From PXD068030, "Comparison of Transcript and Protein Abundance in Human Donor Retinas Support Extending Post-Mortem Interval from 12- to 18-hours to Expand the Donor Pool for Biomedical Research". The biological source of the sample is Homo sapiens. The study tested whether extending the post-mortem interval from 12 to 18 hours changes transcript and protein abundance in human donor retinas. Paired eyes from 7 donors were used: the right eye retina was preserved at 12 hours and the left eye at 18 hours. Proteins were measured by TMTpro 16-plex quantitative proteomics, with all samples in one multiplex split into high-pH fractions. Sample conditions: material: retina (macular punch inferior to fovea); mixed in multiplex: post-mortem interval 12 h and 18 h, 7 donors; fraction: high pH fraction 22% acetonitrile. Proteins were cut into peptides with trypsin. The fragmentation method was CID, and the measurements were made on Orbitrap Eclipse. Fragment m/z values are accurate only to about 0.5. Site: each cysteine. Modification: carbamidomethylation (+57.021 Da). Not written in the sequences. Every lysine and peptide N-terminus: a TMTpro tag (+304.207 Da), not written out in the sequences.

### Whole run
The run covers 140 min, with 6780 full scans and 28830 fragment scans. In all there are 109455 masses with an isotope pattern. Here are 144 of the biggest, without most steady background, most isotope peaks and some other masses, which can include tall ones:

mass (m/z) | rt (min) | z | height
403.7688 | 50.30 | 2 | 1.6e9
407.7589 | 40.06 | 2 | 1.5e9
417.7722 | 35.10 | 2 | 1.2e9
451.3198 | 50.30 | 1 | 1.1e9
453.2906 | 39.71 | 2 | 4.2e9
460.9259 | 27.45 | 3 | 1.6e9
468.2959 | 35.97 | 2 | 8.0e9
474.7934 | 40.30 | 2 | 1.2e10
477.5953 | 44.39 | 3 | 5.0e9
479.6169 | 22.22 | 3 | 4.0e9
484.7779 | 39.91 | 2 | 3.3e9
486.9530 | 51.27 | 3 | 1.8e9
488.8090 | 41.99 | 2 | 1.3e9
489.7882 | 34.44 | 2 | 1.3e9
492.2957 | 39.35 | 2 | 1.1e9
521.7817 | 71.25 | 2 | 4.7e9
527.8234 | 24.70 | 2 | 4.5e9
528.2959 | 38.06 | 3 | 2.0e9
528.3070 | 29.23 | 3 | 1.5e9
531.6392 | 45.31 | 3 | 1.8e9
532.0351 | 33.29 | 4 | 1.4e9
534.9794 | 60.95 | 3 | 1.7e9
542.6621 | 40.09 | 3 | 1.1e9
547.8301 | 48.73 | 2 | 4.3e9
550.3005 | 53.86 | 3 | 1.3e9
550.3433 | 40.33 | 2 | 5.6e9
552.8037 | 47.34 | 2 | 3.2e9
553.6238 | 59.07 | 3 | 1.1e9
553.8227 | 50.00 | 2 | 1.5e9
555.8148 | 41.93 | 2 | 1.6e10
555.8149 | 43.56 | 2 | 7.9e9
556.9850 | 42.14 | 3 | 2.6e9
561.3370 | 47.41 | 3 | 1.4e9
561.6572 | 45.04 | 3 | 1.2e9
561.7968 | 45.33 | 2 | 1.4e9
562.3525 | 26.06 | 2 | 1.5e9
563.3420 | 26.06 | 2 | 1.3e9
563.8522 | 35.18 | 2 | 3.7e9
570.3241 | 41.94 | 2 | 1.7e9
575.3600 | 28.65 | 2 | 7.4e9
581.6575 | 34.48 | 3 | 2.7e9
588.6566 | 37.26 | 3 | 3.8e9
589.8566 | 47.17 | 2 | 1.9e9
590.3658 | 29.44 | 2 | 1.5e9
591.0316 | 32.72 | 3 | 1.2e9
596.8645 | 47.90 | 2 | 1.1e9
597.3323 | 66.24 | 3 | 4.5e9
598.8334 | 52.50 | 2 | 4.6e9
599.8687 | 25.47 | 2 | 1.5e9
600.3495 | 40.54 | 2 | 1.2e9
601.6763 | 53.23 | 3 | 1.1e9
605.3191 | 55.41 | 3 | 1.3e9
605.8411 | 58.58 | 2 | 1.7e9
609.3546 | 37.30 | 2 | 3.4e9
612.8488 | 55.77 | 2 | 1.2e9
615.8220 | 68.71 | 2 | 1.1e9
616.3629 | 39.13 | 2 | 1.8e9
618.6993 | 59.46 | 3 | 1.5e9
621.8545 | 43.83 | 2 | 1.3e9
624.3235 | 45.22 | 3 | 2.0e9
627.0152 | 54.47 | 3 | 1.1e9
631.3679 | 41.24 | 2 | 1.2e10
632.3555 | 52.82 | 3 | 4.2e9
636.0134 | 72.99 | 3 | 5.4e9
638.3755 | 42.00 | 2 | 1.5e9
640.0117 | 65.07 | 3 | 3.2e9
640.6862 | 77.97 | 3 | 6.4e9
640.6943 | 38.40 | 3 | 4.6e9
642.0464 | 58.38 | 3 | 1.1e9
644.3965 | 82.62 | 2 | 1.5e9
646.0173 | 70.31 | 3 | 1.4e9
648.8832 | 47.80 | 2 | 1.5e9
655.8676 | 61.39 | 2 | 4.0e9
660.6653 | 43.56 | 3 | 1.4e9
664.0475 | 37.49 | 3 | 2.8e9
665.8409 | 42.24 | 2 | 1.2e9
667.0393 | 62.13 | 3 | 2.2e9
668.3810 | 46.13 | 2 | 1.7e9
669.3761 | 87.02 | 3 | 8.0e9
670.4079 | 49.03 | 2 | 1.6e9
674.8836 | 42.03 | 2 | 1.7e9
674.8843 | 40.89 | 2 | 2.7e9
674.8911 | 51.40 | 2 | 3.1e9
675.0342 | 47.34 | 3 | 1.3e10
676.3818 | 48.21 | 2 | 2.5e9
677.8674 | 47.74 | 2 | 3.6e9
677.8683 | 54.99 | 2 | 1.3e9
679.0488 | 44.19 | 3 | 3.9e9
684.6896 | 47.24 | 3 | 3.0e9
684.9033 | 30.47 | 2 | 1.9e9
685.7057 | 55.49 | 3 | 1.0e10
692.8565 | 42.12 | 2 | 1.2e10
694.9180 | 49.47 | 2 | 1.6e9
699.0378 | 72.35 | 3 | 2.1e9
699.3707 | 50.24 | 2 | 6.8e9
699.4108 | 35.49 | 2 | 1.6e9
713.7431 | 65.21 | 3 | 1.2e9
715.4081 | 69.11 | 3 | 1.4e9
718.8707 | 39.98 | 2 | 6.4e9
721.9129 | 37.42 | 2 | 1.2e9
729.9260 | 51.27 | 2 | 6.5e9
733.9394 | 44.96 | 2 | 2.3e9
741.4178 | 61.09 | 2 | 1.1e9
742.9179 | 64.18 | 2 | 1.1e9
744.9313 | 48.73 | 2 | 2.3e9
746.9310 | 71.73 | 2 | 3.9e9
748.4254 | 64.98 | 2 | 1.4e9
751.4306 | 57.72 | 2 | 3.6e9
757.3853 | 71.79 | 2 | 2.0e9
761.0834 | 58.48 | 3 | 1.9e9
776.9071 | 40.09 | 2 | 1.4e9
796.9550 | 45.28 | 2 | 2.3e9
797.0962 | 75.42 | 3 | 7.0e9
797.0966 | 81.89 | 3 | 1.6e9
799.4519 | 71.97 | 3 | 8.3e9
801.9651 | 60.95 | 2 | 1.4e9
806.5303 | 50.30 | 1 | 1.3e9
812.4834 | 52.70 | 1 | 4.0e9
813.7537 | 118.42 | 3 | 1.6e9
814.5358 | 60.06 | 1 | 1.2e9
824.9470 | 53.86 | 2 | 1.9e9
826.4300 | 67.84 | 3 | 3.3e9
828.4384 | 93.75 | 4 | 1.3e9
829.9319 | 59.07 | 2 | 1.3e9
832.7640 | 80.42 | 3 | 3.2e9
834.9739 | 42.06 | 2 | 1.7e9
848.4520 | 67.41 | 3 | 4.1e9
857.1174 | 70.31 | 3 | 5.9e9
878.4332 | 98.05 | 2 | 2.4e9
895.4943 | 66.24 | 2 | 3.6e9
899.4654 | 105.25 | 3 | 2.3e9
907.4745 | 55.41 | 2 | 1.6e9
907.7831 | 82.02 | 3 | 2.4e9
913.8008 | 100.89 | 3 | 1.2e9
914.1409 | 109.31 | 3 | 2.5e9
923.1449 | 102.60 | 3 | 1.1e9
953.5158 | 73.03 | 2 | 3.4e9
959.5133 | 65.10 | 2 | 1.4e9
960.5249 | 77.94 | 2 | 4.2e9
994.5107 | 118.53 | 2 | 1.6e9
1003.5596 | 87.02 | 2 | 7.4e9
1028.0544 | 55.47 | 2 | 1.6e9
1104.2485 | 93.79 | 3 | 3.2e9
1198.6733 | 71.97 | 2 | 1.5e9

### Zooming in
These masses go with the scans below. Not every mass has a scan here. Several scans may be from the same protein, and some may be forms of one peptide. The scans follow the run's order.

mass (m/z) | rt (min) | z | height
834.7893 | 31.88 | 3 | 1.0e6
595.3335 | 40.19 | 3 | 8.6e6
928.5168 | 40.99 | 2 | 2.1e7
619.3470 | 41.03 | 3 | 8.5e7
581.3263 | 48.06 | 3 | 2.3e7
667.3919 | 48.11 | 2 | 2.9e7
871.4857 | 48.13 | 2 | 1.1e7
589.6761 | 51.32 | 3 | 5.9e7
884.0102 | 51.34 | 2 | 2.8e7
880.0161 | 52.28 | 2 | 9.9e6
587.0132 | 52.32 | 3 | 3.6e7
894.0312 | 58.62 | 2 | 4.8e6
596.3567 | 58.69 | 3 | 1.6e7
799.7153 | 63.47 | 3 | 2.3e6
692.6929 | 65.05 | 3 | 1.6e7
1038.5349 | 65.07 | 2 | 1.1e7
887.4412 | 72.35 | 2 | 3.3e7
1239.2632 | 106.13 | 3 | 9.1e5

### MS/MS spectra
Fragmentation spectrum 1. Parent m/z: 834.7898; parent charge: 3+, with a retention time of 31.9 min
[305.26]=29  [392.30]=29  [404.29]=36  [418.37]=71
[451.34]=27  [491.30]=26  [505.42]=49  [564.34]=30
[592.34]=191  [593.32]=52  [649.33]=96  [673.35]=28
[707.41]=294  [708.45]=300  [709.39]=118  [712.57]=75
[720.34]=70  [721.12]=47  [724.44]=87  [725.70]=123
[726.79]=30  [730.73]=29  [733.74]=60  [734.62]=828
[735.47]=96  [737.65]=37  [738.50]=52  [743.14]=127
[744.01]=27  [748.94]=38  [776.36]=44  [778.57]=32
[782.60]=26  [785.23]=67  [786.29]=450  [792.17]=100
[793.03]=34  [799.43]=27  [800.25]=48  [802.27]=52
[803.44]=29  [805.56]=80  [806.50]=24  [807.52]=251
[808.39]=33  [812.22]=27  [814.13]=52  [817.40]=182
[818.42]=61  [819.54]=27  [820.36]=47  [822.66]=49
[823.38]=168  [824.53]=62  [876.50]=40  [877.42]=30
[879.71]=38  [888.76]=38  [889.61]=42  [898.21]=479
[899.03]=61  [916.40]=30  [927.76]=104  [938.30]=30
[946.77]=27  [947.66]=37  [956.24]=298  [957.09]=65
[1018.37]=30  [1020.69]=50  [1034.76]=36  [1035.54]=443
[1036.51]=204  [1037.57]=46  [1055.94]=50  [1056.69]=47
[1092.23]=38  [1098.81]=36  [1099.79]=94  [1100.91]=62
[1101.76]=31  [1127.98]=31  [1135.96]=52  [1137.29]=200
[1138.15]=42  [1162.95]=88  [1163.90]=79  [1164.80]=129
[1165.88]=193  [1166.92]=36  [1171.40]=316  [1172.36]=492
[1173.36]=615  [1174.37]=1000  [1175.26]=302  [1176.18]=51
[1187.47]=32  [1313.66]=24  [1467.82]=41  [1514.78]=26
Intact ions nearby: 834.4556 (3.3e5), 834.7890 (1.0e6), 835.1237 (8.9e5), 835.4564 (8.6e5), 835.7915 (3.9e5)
Leading candidate: SAEGPSTTKPDDKEQ (high)
Peak assignments: y3 708.45 | y4 823.38 | y11^2 927.76 | y12^2 956.24 | y13^2 1020.69 | b1 392.30 | b3 592.34 | b4 649.33 | b12^2 898.21 | b13^3 743.14 | b14^3 786.29 | a3 564.34 | b9-H2O^2 or y7-H2O^2 725.70 | y7^2 or b9^2 734.62 | y6 or b8 1035.54 | b3 13C 593.32 | y3 13C 709.39 | y4 13C 824.53

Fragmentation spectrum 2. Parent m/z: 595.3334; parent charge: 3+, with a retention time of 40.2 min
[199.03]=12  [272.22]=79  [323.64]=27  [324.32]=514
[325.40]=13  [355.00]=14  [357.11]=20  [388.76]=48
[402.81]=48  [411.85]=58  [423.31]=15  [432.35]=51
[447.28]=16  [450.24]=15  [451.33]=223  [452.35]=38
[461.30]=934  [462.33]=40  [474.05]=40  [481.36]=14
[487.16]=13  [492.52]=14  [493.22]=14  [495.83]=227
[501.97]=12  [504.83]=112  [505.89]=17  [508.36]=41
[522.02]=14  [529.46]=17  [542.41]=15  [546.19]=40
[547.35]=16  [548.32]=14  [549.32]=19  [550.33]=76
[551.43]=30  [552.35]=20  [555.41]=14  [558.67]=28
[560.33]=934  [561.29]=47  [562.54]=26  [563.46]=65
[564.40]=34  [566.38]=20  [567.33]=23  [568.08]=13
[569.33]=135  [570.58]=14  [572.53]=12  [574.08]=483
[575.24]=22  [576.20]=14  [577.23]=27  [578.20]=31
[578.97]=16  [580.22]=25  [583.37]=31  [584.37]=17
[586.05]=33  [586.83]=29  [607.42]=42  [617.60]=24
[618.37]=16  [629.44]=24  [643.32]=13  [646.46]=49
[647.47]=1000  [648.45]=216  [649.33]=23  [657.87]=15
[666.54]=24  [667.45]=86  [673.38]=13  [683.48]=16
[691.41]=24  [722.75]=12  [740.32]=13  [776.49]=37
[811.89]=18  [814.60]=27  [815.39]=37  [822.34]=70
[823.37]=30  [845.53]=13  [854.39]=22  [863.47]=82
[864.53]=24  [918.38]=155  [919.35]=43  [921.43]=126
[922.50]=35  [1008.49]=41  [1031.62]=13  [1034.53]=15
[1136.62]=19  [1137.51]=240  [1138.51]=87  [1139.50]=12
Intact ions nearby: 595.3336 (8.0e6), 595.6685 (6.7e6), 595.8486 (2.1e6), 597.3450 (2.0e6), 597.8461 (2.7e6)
Leading candidate: NQGSMVSEPVK (high)
Peak assignments: y1 451.33 | y2 550.33 | y3 647.47 | y3^2 324.32 | y4 776.49 | y4^2 388.76 | y5 863.47 | y5^2 432.35 | b4 691.41 | b5 822.34 | b5^2 411.85 | b6 921.43 | b6^2 461.30 | b7 1008.49 | b7^2 504.83 | b8 1137.51 | b8^2 569.33 | b10^2 667.45 | b7-H2O^2 495.83 | b8-H2O^2 560.33 | y1 13C 452.35 | y2 13C 551.43 | y3 13C 648.45 | b5 13C 823.37 | y5 13C 864.53 | b6 13C 922.50 | b8 13C 1138.51

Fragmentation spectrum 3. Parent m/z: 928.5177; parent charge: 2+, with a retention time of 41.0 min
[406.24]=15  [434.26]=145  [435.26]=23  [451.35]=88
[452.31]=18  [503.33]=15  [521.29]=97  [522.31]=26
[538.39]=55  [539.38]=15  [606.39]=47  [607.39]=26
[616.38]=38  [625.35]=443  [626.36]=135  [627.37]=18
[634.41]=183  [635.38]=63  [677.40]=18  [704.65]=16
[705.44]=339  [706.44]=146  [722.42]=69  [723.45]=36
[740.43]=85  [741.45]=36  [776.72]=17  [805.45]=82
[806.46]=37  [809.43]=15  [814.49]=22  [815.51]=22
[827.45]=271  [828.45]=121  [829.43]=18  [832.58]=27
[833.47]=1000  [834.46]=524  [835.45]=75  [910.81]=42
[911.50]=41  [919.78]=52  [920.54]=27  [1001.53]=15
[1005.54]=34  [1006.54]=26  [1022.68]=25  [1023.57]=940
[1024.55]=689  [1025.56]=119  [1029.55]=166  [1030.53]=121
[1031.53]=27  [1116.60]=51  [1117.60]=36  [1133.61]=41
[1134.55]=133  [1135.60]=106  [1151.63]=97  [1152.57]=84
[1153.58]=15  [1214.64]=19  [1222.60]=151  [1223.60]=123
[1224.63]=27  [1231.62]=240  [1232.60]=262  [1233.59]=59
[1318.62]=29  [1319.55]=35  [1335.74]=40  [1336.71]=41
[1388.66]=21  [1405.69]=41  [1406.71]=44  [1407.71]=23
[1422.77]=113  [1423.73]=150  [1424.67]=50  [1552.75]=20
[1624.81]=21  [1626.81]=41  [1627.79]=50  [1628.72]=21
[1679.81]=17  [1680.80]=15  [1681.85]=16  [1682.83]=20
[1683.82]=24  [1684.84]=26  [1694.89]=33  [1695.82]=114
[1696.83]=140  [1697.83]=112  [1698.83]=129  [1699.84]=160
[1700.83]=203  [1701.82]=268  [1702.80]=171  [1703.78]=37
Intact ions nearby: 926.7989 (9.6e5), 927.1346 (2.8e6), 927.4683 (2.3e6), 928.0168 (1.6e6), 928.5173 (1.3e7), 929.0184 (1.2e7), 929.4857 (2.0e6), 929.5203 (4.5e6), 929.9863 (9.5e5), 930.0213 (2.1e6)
Leading candidate: ESLAQPVSDSSK (high)
Peak assignments: y1 451.35 | y2 538.39 | y3 625.35 | y4 740.43 | y5 827.45 | y7 1023.57 | y8 1151.63 | y9 1222.60 | y10 1335.74 | y11 1422.77 | b1 434.26 | b2 521.29 | b3 634.41 | b4 705.44 | b5 833.47 | b7 1029.55 | b8 1116.60 | b9 1231.62 | b11 1405.69 | y4-H2O 722.42 | y7-H2O 1005.54 | y8-H2O 1133.61 | y8-NH3 1134.55 | b3-H2O 616.38 | b5-H2O 815.51 | b9-NH3 1214.64 | b11-NH3 1388.66 | a1 406.24 | a3 606.39 | a5 805.45 | b1 13C 435.26 | y1 13C 452.31 | b2 13C 522.31 | y2 13C 539.38 | y3 13C 626.36 | b3 13C 635.38 | b4 13C 706.44 | y4 13C 741.45 | y5 13C 828.45 | b5 13C 834.46 | y7 13C 1024.55 | b7 13C 1030.53 | b8 13C 1117.60 | y8-NH3 13C 1135.60 | y8 13C 1152.57 | y9 13C 1223.60 | y10 13C 1336.71 | b11 13C 1406.71

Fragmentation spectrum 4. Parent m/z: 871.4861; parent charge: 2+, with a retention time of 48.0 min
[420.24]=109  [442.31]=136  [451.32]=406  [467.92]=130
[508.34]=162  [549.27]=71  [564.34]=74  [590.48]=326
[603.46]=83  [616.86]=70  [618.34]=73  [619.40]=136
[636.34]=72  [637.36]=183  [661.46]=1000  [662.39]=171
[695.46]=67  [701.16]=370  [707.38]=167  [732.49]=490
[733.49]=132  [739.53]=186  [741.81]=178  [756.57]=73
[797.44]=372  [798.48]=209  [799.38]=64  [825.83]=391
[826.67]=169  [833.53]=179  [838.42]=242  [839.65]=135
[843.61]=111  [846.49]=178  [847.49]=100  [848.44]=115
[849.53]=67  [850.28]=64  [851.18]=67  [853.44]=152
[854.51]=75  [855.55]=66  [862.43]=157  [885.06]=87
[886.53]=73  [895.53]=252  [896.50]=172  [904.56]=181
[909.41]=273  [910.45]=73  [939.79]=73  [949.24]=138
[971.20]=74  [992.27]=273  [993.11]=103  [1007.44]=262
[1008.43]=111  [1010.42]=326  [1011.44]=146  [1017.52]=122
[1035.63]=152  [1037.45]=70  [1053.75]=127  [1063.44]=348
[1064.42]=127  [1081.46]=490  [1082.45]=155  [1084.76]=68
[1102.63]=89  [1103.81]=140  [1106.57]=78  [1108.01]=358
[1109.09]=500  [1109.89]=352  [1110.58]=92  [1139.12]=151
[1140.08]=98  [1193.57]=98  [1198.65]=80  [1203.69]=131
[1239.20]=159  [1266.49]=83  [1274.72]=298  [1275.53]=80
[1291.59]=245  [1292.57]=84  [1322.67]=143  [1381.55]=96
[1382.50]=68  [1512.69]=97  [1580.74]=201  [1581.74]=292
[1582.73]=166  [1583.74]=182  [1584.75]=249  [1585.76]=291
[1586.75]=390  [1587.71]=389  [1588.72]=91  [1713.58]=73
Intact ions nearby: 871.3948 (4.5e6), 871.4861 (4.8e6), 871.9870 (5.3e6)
Leading candidate: DESAMATAPIK (high)
Peak assignments: y1 451.32 | y2 564.34 | y3 661.46 | y4 732.49 | y5 833.53 | y6 904.56 | y7 1035.63 | y8 1106.57 | y9 1193.57 | y10 1322.67 | b1 420.24 | b2 549.27 | b3 636.34 | b4 707.38 | b5 838.42 | b6 909.41 | b7 1010.42 | b8 1081.46 | b10 1291.59 | y6-H2O 886.53 | b3-H2O 618.34 | b8-H2O 1063.44 | parent-H2O^2 862.43 | y3 13C 662.39 | y4 13C 733.49 | b6 13C 910.45 | b7 13C 1011.44 | b8-H2O 13C 1064.42 | b8 13C 1082.45 | b10 13C 1292.57

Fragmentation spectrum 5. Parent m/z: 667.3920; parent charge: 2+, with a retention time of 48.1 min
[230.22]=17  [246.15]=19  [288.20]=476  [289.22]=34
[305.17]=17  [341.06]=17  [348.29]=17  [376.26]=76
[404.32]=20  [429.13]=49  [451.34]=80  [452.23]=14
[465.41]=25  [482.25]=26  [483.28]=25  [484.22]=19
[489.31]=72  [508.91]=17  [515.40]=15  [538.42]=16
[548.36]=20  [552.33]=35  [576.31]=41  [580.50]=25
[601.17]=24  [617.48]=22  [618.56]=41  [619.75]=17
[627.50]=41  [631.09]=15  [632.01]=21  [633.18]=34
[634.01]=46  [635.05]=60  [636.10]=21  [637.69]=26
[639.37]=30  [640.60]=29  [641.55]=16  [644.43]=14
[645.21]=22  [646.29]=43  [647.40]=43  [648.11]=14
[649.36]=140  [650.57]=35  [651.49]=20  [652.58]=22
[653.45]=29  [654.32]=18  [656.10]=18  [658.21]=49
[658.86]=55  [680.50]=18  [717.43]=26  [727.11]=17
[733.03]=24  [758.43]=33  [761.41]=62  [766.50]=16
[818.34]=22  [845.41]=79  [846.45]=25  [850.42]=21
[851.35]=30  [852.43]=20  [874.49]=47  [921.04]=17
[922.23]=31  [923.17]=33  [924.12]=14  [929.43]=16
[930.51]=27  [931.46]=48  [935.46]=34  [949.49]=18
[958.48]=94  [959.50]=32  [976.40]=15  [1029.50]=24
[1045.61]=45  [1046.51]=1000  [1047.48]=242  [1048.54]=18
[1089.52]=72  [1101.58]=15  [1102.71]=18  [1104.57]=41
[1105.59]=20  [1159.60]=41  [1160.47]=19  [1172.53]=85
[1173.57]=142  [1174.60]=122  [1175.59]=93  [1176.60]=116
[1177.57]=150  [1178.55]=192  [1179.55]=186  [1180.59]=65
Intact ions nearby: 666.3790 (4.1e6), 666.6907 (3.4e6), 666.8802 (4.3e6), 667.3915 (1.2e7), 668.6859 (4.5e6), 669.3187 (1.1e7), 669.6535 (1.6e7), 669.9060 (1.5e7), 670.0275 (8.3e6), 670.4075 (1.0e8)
Leading candidate: AISGQLGDIR (high)
Peak assignments: y2 288.20 | y7 758.43 | y8 845.41 | y9 958.48 | b1 376.26 | b2 489.31 | b3 576.31 | b5 761.41 | b6 874.49 | b7 931.46 | b8 1046.51 | b9 1159.60 | b8-NH3 1029.50 | y8 13C 846.45 | y9 13C 959.50 | b8 13C 1047.48 | b9 13C 1160.47

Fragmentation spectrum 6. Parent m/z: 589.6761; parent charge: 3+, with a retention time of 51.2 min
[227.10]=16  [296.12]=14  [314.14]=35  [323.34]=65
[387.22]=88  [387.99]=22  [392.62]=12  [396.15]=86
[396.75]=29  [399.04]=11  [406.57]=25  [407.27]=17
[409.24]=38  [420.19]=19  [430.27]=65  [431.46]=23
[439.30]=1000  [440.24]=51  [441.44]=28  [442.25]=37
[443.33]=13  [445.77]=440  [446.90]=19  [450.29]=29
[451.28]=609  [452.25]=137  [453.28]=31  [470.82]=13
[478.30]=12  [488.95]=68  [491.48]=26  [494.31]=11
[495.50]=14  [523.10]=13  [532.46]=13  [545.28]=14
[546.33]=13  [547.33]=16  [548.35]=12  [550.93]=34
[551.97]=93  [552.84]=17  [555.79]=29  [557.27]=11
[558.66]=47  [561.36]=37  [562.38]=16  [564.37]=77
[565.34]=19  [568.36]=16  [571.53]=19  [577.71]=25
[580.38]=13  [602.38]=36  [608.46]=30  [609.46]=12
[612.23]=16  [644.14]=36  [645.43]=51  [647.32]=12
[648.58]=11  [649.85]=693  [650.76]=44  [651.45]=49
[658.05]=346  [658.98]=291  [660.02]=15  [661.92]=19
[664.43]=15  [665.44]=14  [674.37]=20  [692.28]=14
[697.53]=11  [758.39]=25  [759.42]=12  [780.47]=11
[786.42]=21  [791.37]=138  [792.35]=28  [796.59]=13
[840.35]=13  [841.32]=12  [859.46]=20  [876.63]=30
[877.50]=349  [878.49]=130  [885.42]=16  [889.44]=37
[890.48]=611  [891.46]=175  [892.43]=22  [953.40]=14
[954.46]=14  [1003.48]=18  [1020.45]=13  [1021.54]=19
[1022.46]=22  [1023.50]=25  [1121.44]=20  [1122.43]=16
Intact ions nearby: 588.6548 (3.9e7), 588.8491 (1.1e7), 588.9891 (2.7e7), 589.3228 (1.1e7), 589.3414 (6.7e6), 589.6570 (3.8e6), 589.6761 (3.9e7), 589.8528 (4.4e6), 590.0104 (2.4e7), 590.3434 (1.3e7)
Leading candidate: DQGSVVPESLK (high)
Peak assignments: y1 451.28 | y2 564.37 | y3 651.45 | y5 877.50 | y5^2 439.30 | y6^2 488.95 | b5 791.37 | b5^2 396.15 | b6 890.48 | b6^2 445.77 | y5-H2O^2 430.27 | b5-H2O^2 387.22 | b10-H2O^2 649.85 | y1 13C 452.25 | y2 13C 565.34 | b5 13C 792.35 | y5 13C 878.49 | b6 13C 891.46

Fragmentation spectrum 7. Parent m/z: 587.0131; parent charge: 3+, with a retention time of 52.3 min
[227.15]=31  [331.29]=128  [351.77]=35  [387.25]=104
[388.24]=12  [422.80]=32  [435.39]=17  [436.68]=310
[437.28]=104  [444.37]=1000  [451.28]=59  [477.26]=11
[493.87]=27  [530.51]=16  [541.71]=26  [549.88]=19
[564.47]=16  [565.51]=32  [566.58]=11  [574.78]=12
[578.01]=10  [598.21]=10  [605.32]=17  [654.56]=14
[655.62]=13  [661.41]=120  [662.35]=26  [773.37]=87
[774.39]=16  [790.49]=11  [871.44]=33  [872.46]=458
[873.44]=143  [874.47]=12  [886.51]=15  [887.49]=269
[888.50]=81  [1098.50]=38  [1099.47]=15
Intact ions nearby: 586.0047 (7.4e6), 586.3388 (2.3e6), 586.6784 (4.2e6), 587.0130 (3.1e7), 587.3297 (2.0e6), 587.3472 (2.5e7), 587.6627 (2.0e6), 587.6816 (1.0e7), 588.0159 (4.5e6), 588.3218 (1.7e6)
Leading candidate: DQGPAVPEPLK (high)
Peak assignments: y1 451.28 | y3 661.41 | y3^2 331.29 | y5 887.49 | y5^2 444.37 | y6^2 493.87 | b3 605.32 | b4^2 351.77 | b5 773.37 | b5^2 387.25 | b6 872.46 | b6^2 436.68 | b8 1098.50 | y3 13C 662.35 | b5 13C 774.39 | b6 13C 873.44 | y5 13C 888.50 | b8 13C 1099.47

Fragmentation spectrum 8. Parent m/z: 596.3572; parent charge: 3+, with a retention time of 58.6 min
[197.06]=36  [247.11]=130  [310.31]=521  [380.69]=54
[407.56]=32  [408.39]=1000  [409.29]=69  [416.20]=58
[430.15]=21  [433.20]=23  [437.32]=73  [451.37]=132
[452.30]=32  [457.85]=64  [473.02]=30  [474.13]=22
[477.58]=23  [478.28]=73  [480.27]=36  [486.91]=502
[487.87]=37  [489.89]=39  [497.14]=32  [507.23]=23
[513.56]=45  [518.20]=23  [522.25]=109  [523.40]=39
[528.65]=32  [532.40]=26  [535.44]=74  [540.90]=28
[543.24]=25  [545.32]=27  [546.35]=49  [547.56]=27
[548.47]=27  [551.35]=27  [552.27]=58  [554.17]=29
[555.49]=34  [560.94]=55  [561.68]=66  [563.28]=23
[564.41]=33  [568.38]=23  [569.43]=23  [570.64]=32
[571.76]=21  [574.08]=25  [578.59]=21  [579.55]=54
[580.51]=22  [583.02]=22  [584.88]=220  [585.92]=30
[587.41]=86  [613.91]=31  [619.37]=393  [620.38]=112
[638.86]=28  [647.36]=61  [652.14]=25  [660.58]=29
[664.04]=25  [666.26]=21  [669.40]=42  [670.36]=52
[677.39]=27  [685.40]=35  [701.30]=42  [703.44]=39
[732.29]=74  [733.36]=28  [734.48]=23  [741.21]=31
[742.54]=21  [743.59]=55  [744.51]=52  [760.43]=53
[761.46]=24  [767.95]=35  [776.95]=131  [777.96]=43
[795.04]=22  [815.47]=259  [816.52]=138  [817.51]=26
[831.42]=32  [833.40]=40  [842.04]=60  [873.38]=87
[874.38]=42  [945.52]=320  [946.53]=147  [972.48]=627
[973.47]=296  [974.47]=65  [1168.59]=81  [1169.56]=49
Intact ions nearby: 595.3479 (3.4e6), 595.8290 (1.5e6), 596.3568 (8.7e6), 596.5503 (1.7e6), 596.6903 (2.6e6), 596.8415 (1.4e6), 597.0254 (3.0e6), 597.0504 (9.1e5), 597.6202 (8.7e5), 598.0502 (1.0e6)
Leading candidate: DQDPLVPVPAK (high)
Peak assignments: y1 451.37 | y2 522.25 | y3 619.37 | y3^2 310.31 | y5 815.47 | y5^2 408.39 | b5 873.38 | b6 972.48 | b6^2 486.91 | b8 1168.59 | b8^2 584.88 | y1 13C 452.30 | y2 13C 523.40 | y5 13C 816.52 | b5 13C 874.38 | b6 13C 973.47 | b8 13C 1169.56

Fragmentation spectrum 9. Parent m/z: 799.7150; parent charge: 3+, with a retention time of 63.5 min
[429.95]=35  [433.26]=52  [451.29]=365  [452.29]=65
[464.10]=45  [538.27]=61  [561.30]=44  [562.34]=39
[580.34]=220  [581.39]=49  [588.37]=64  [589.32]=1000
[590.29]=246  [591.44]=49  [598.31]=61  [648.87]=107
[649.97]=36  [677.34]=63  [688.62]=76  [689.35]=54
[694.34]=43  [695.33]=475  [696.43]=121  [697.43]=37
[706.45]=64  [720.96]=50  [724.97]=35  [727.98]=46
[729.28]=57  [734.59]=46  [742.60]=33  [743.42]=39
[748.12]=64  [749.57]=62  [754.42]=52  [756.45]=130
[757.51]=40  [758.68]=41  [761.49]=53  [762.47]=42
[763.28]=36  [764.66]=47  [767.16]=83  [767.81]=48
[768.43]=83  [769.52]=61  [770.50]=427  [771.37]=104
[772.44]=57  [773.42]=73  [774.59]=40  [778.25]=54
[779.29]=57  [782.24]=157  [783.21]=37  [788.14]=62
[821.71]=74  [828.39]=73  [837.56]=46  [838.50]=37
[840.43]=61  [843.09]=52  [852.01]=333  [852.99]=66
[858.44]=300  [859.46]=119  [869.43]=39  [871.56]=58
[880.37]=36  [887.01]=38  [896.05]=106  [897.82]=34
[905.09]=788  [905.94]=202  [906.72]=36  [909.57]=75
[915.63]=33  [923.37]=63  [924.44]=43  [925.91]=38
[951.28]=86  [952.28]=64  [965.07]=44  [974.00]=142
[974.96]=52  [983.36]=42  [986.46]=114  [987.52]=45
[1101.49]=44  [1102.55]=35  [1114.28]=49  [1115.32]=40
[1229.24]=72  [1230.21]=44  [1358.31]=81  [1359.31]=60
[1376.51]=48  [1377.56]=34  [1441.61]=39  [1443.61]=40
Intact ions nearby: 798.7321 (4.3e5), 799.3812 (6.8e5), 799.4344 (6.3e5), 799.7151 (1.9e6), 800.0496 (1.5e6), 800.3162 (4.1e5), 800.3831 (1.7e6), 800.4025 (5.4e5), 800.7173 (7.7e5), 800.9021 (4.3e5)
Leading candidate: QGVPNWDCDYYDEK (high)
Peak assignments: y1 451.29 | y2 580.34 | y3 695.33 | y4 858.44 | y7^2 648.87 | y11^2 905.09 | b3 589.32 | b6 986.46 | b7 1101.49 | b9 1376.51 | b10^2 770.50 | b11^2 852.01 | y3-H2O 677.34 | y4-H2O 840.43 | y11-H2O^2 896.05 | a3 561.30 | b13^2 or y13-H2O^2 974.00 | y1 13C 452.29 | y2 13C 581.39 | b3 13C 590.29 | y3 13C 696.43 | y4 13C 859.46 | b6 13C 987.52 | b7 13C 1102.55 | b9 13C 1377.56

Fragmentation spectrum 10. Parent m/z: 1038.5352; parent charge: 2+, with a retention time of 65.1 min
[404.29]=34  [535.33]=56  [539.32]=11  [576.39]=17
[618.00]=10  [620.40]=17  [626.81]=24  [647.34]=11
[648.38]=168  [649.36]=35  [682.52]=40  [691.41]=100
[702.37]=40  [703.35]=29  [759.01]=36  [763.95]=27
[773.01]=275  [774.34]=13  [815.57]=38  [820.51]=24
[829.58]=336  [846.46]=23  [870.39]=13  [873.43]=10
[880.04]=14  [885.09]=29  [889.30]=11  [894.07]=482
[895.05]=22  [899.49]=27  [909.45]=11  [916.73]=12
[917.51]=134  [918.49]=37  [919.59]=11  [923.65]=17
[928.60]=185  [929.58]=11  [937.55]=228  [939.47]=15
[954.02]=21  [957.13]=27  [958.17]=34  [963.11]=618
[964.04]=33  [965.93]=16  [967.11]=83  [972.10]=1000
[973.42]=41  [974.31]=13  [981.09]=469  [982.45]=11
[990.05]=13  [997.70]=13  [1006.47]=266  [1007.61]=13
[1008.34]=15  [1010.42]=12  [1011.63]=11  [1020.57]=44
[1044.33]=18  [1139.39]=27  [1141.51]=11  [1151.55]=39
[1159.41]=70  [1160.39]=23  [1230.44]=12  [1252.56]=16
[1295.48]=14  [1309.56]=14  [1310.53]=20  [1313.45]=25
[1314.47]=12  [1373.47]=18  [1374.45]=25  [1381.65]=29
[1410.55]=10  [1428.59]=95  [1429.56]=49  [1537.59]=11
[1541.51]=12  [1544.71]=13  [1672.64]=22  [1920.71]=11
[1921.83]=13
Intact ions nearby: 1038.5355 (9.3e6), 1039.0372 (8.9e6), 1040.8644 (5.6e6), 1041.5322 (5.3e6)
Leading candidate: VMIPTAPHTEYIESSP (high)
Peak assignments: y10 1159.41 | y13 1428.59 | y15 1672.64 | b1 404.29 | b2 535.33 | b3 648.38 | b5 846.46 | b6 917.51 | b8 1151.55 | b9^2 626.81 | b10 1381.65 | b10^2 691.41 | b11^2 773.01 | b12^2 829.58 | b13^2 894.07 | b14^2 937.55 | b15^2 981.09 | y12-H2O 1313.45 | b6-H2O 899.49 | b14-H2O^2 928.60 | b15-H2O^2 972.10 | b3 13C 649.36 | b6 13C 918.49 | y10 13C 1160.39 | y12-H2O 13C 1314.47 | y13 13C 1429.56

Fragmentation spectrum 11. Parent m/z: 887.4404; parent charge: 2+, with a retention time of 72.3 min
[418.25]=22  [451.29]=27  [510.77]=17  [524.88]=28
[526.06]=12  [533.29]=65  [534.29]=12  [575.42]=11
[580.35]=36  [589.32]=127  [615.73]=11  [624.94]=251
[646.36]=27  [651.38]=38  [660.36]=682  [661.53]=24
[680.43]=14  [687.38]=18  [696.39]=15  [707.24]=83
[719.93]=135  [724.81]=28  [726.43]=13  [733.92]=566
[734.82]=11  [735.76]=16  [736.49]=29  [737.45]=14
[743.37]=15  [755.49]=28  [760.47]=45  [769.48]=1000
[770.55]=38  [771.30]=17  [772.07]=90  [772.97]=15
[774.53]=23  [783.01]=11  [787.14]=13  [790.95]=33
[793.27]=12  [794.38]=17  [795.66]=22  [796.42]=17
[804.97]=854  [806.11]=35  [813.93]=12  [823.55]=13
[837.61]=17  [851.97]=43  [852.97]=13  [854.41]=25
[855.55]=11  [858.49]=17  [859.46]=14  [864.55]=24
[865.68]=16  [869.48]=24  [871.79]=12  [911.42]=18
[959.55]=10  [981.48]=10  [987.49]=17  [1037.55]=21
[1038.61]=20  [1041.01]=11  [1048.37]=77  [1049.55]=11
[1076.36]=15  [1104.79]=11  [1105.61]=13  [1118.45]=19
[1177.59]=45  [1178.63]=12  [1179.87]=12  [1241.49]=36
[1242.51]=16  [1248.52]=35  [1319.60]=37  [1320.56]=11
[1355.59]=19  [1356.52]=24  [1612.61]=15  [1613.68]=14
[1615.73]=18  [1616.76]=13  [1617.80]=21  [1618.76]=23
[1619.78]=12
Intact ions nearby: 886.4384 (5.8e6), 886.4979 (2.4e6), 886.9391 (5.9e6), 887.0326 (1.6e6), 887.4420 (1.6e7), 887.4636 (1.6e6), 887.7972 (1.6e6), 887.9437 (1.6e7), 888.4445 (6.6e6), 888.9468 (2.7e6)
Leading candidate: IDYGTGHEAAFAAF (high)
Peak assignments: y12 1241.49 | y13 1356.52 | b1 418.25 | b2 533.29 | b5 854.41 | b7 1048.37 | b8 1177.59 | b8^2 589.32 | b9 1248.52 | b9^2 624.94 | b10 1319.60 | b10^2 660.36 | b11^2 733.92 | b12^2 769.48 | b13^2 804.97 | b2 13C 534.29 | b5 13C 855.55 | b7 13C 1049.55 | b8 13C 1178.63 | y12 13C 1242.51 | b10 13C 1320.56

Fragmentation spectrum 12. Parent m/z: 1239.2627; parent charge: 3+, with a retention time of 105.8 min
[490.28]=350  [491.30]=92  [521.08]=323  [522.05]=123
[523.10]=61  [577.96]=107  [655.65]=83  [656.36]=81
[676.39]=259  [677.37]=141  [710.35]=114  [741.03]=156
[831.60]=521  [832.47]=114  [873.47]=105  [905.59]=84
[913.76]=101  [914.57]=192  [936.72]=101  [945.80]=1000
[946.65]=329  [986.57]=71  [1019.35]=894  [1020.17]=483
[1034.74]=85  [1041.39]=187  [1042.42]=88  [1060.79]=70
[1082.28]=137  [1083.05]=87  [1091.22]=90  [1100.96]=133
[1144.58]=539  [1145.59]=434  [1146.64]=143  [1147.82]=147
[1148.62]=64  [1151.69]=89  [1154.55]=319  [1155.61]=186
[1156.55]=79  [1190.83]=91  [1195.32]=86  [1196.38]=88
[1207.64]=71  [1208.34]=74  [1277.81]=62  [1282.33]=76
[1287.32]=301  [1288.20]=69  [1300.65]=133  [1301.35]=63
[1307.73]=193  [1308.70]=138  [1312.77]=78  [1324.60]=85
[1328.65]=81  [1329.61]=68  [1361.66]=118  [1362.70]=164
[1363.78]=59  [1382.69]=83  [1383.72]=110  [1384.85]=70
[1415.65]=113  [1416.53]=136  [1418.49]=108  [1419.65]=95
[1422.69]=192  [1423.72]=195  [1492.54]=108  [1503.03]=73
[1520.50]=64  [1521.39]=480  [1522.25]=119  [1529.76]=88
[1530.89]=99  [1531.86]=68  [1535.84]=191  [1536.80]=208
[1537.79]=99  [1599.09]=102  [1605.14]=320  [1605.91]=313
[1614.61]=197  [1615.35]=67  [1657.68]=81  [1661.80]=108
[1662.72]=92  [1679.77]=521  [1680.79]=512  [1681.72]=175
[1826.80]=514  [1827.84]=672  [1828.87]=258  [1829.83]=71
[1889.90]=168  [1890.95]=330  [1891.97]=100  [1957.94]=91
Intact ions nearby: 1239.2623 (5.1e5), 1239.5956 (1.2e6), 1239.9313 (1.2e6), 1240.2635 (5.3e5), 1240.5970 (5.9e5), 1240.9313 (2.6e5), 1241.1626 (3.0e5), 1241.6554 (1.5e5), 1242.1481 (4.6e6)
Leading candidate: FEDSEEISSSTYFPGSIIDYPEEISVSLDR (fairly high)
Peak assignments: y4 490.28 | y6 676.39 | y10 1144.58 | y11 1307.73 | y12 1422.69 | y13 1535.84 | y17 1889.90 | y17^2 945.80 | y18^2 1019.35 | y19^2 1100.96 | b6 1041.39 | b7 1154.55 | b7^2 577.96 | b9 1328.65 | b10 1415.65 | b12 1679.77 | b13 1826.80 | b16^2 1034.74 | b17^2 1091.22 | b18^2 1147.82 | b12-H2O 1661.80 | b20-H2O^2 1277.81 | a9 1300.65 | y4 13C 491.30 | y6 13C 677.37 | b6 13C 1042.42 | y10 13C 1145.59 | b7 13C 1155.61 | y11 13C 1308.70 | b9 13C 1329.61 | y12 13C 1423.72 | y13 13C 1536.80 | b12-H2O 13C 1662.72 | b12 13C 1680.79 | b13 13C 1827.84

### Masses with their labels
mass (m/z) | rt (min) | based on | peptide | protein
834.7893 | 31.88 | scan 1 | SAEGPSTTKPDDKEQ | MAP6
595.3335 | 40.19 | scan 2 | NQGSMVSEPVK | MAP6
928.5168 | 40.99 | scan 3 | ESLAQPVSDSSK | MAP6
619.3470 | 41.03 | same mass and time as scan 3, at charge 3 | ESLAQPVSDSSK | MAP6
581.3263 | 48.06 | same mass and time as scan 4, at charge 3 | DESAMATAPIK | MAP6
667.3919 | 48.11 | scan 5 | AISGQLGDIR | PCLO
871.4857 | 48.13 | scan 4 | DESAMATAPIK | MAP6
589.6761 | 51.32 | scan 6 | DQGSVVPESLK | MAP6
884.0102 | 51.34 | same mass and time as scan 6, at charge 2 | DQGSVVPESLK | MAP6
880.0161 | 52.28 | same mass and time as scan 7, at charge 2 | DQGPAVPEPLK | MAP6
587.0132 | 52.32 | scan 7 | DQGPAVPEPLK | MAP6
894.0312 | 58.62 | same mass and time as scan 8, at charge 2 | DQDPLVPVPAK | MAP6
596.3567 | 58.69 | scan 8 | DQDPLVPVPAK | MAP6
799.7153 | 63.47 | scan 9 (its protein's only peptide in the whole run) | QGVPNWDCDYYDEK | MARS2 (rests on one peptide)
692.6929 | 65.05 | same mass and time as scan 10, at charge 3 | VMIPTAPHTEYIESSP | MAP6
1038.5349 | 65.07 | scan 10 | VMIPTAPHTEYIESSP | MAP6
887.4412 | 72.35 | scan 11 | IDYGTGHEAAFAAF | PTPA
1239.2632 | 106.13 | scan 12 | FEDSEEISSSTYFPGSIIDYPEEISVSLDR | PCLO

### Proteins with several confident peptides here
- Scans 1, 2, 3, 4, 6, 7, 8 and 10: 8 peptides of Microtubule-associated protein 6 (MAP6, Q96JE9). These scans cover residues 412-426, 439-450, 550-560, 649-670, 759-780 and 798-813 of its 813 residues.
- Scans 5 and 12: 2 peptides of Protein piccolo (PCLO, Q9Y6V0). These scans cover residues 1114-1123 and 2220-2249 of its 5142 residues.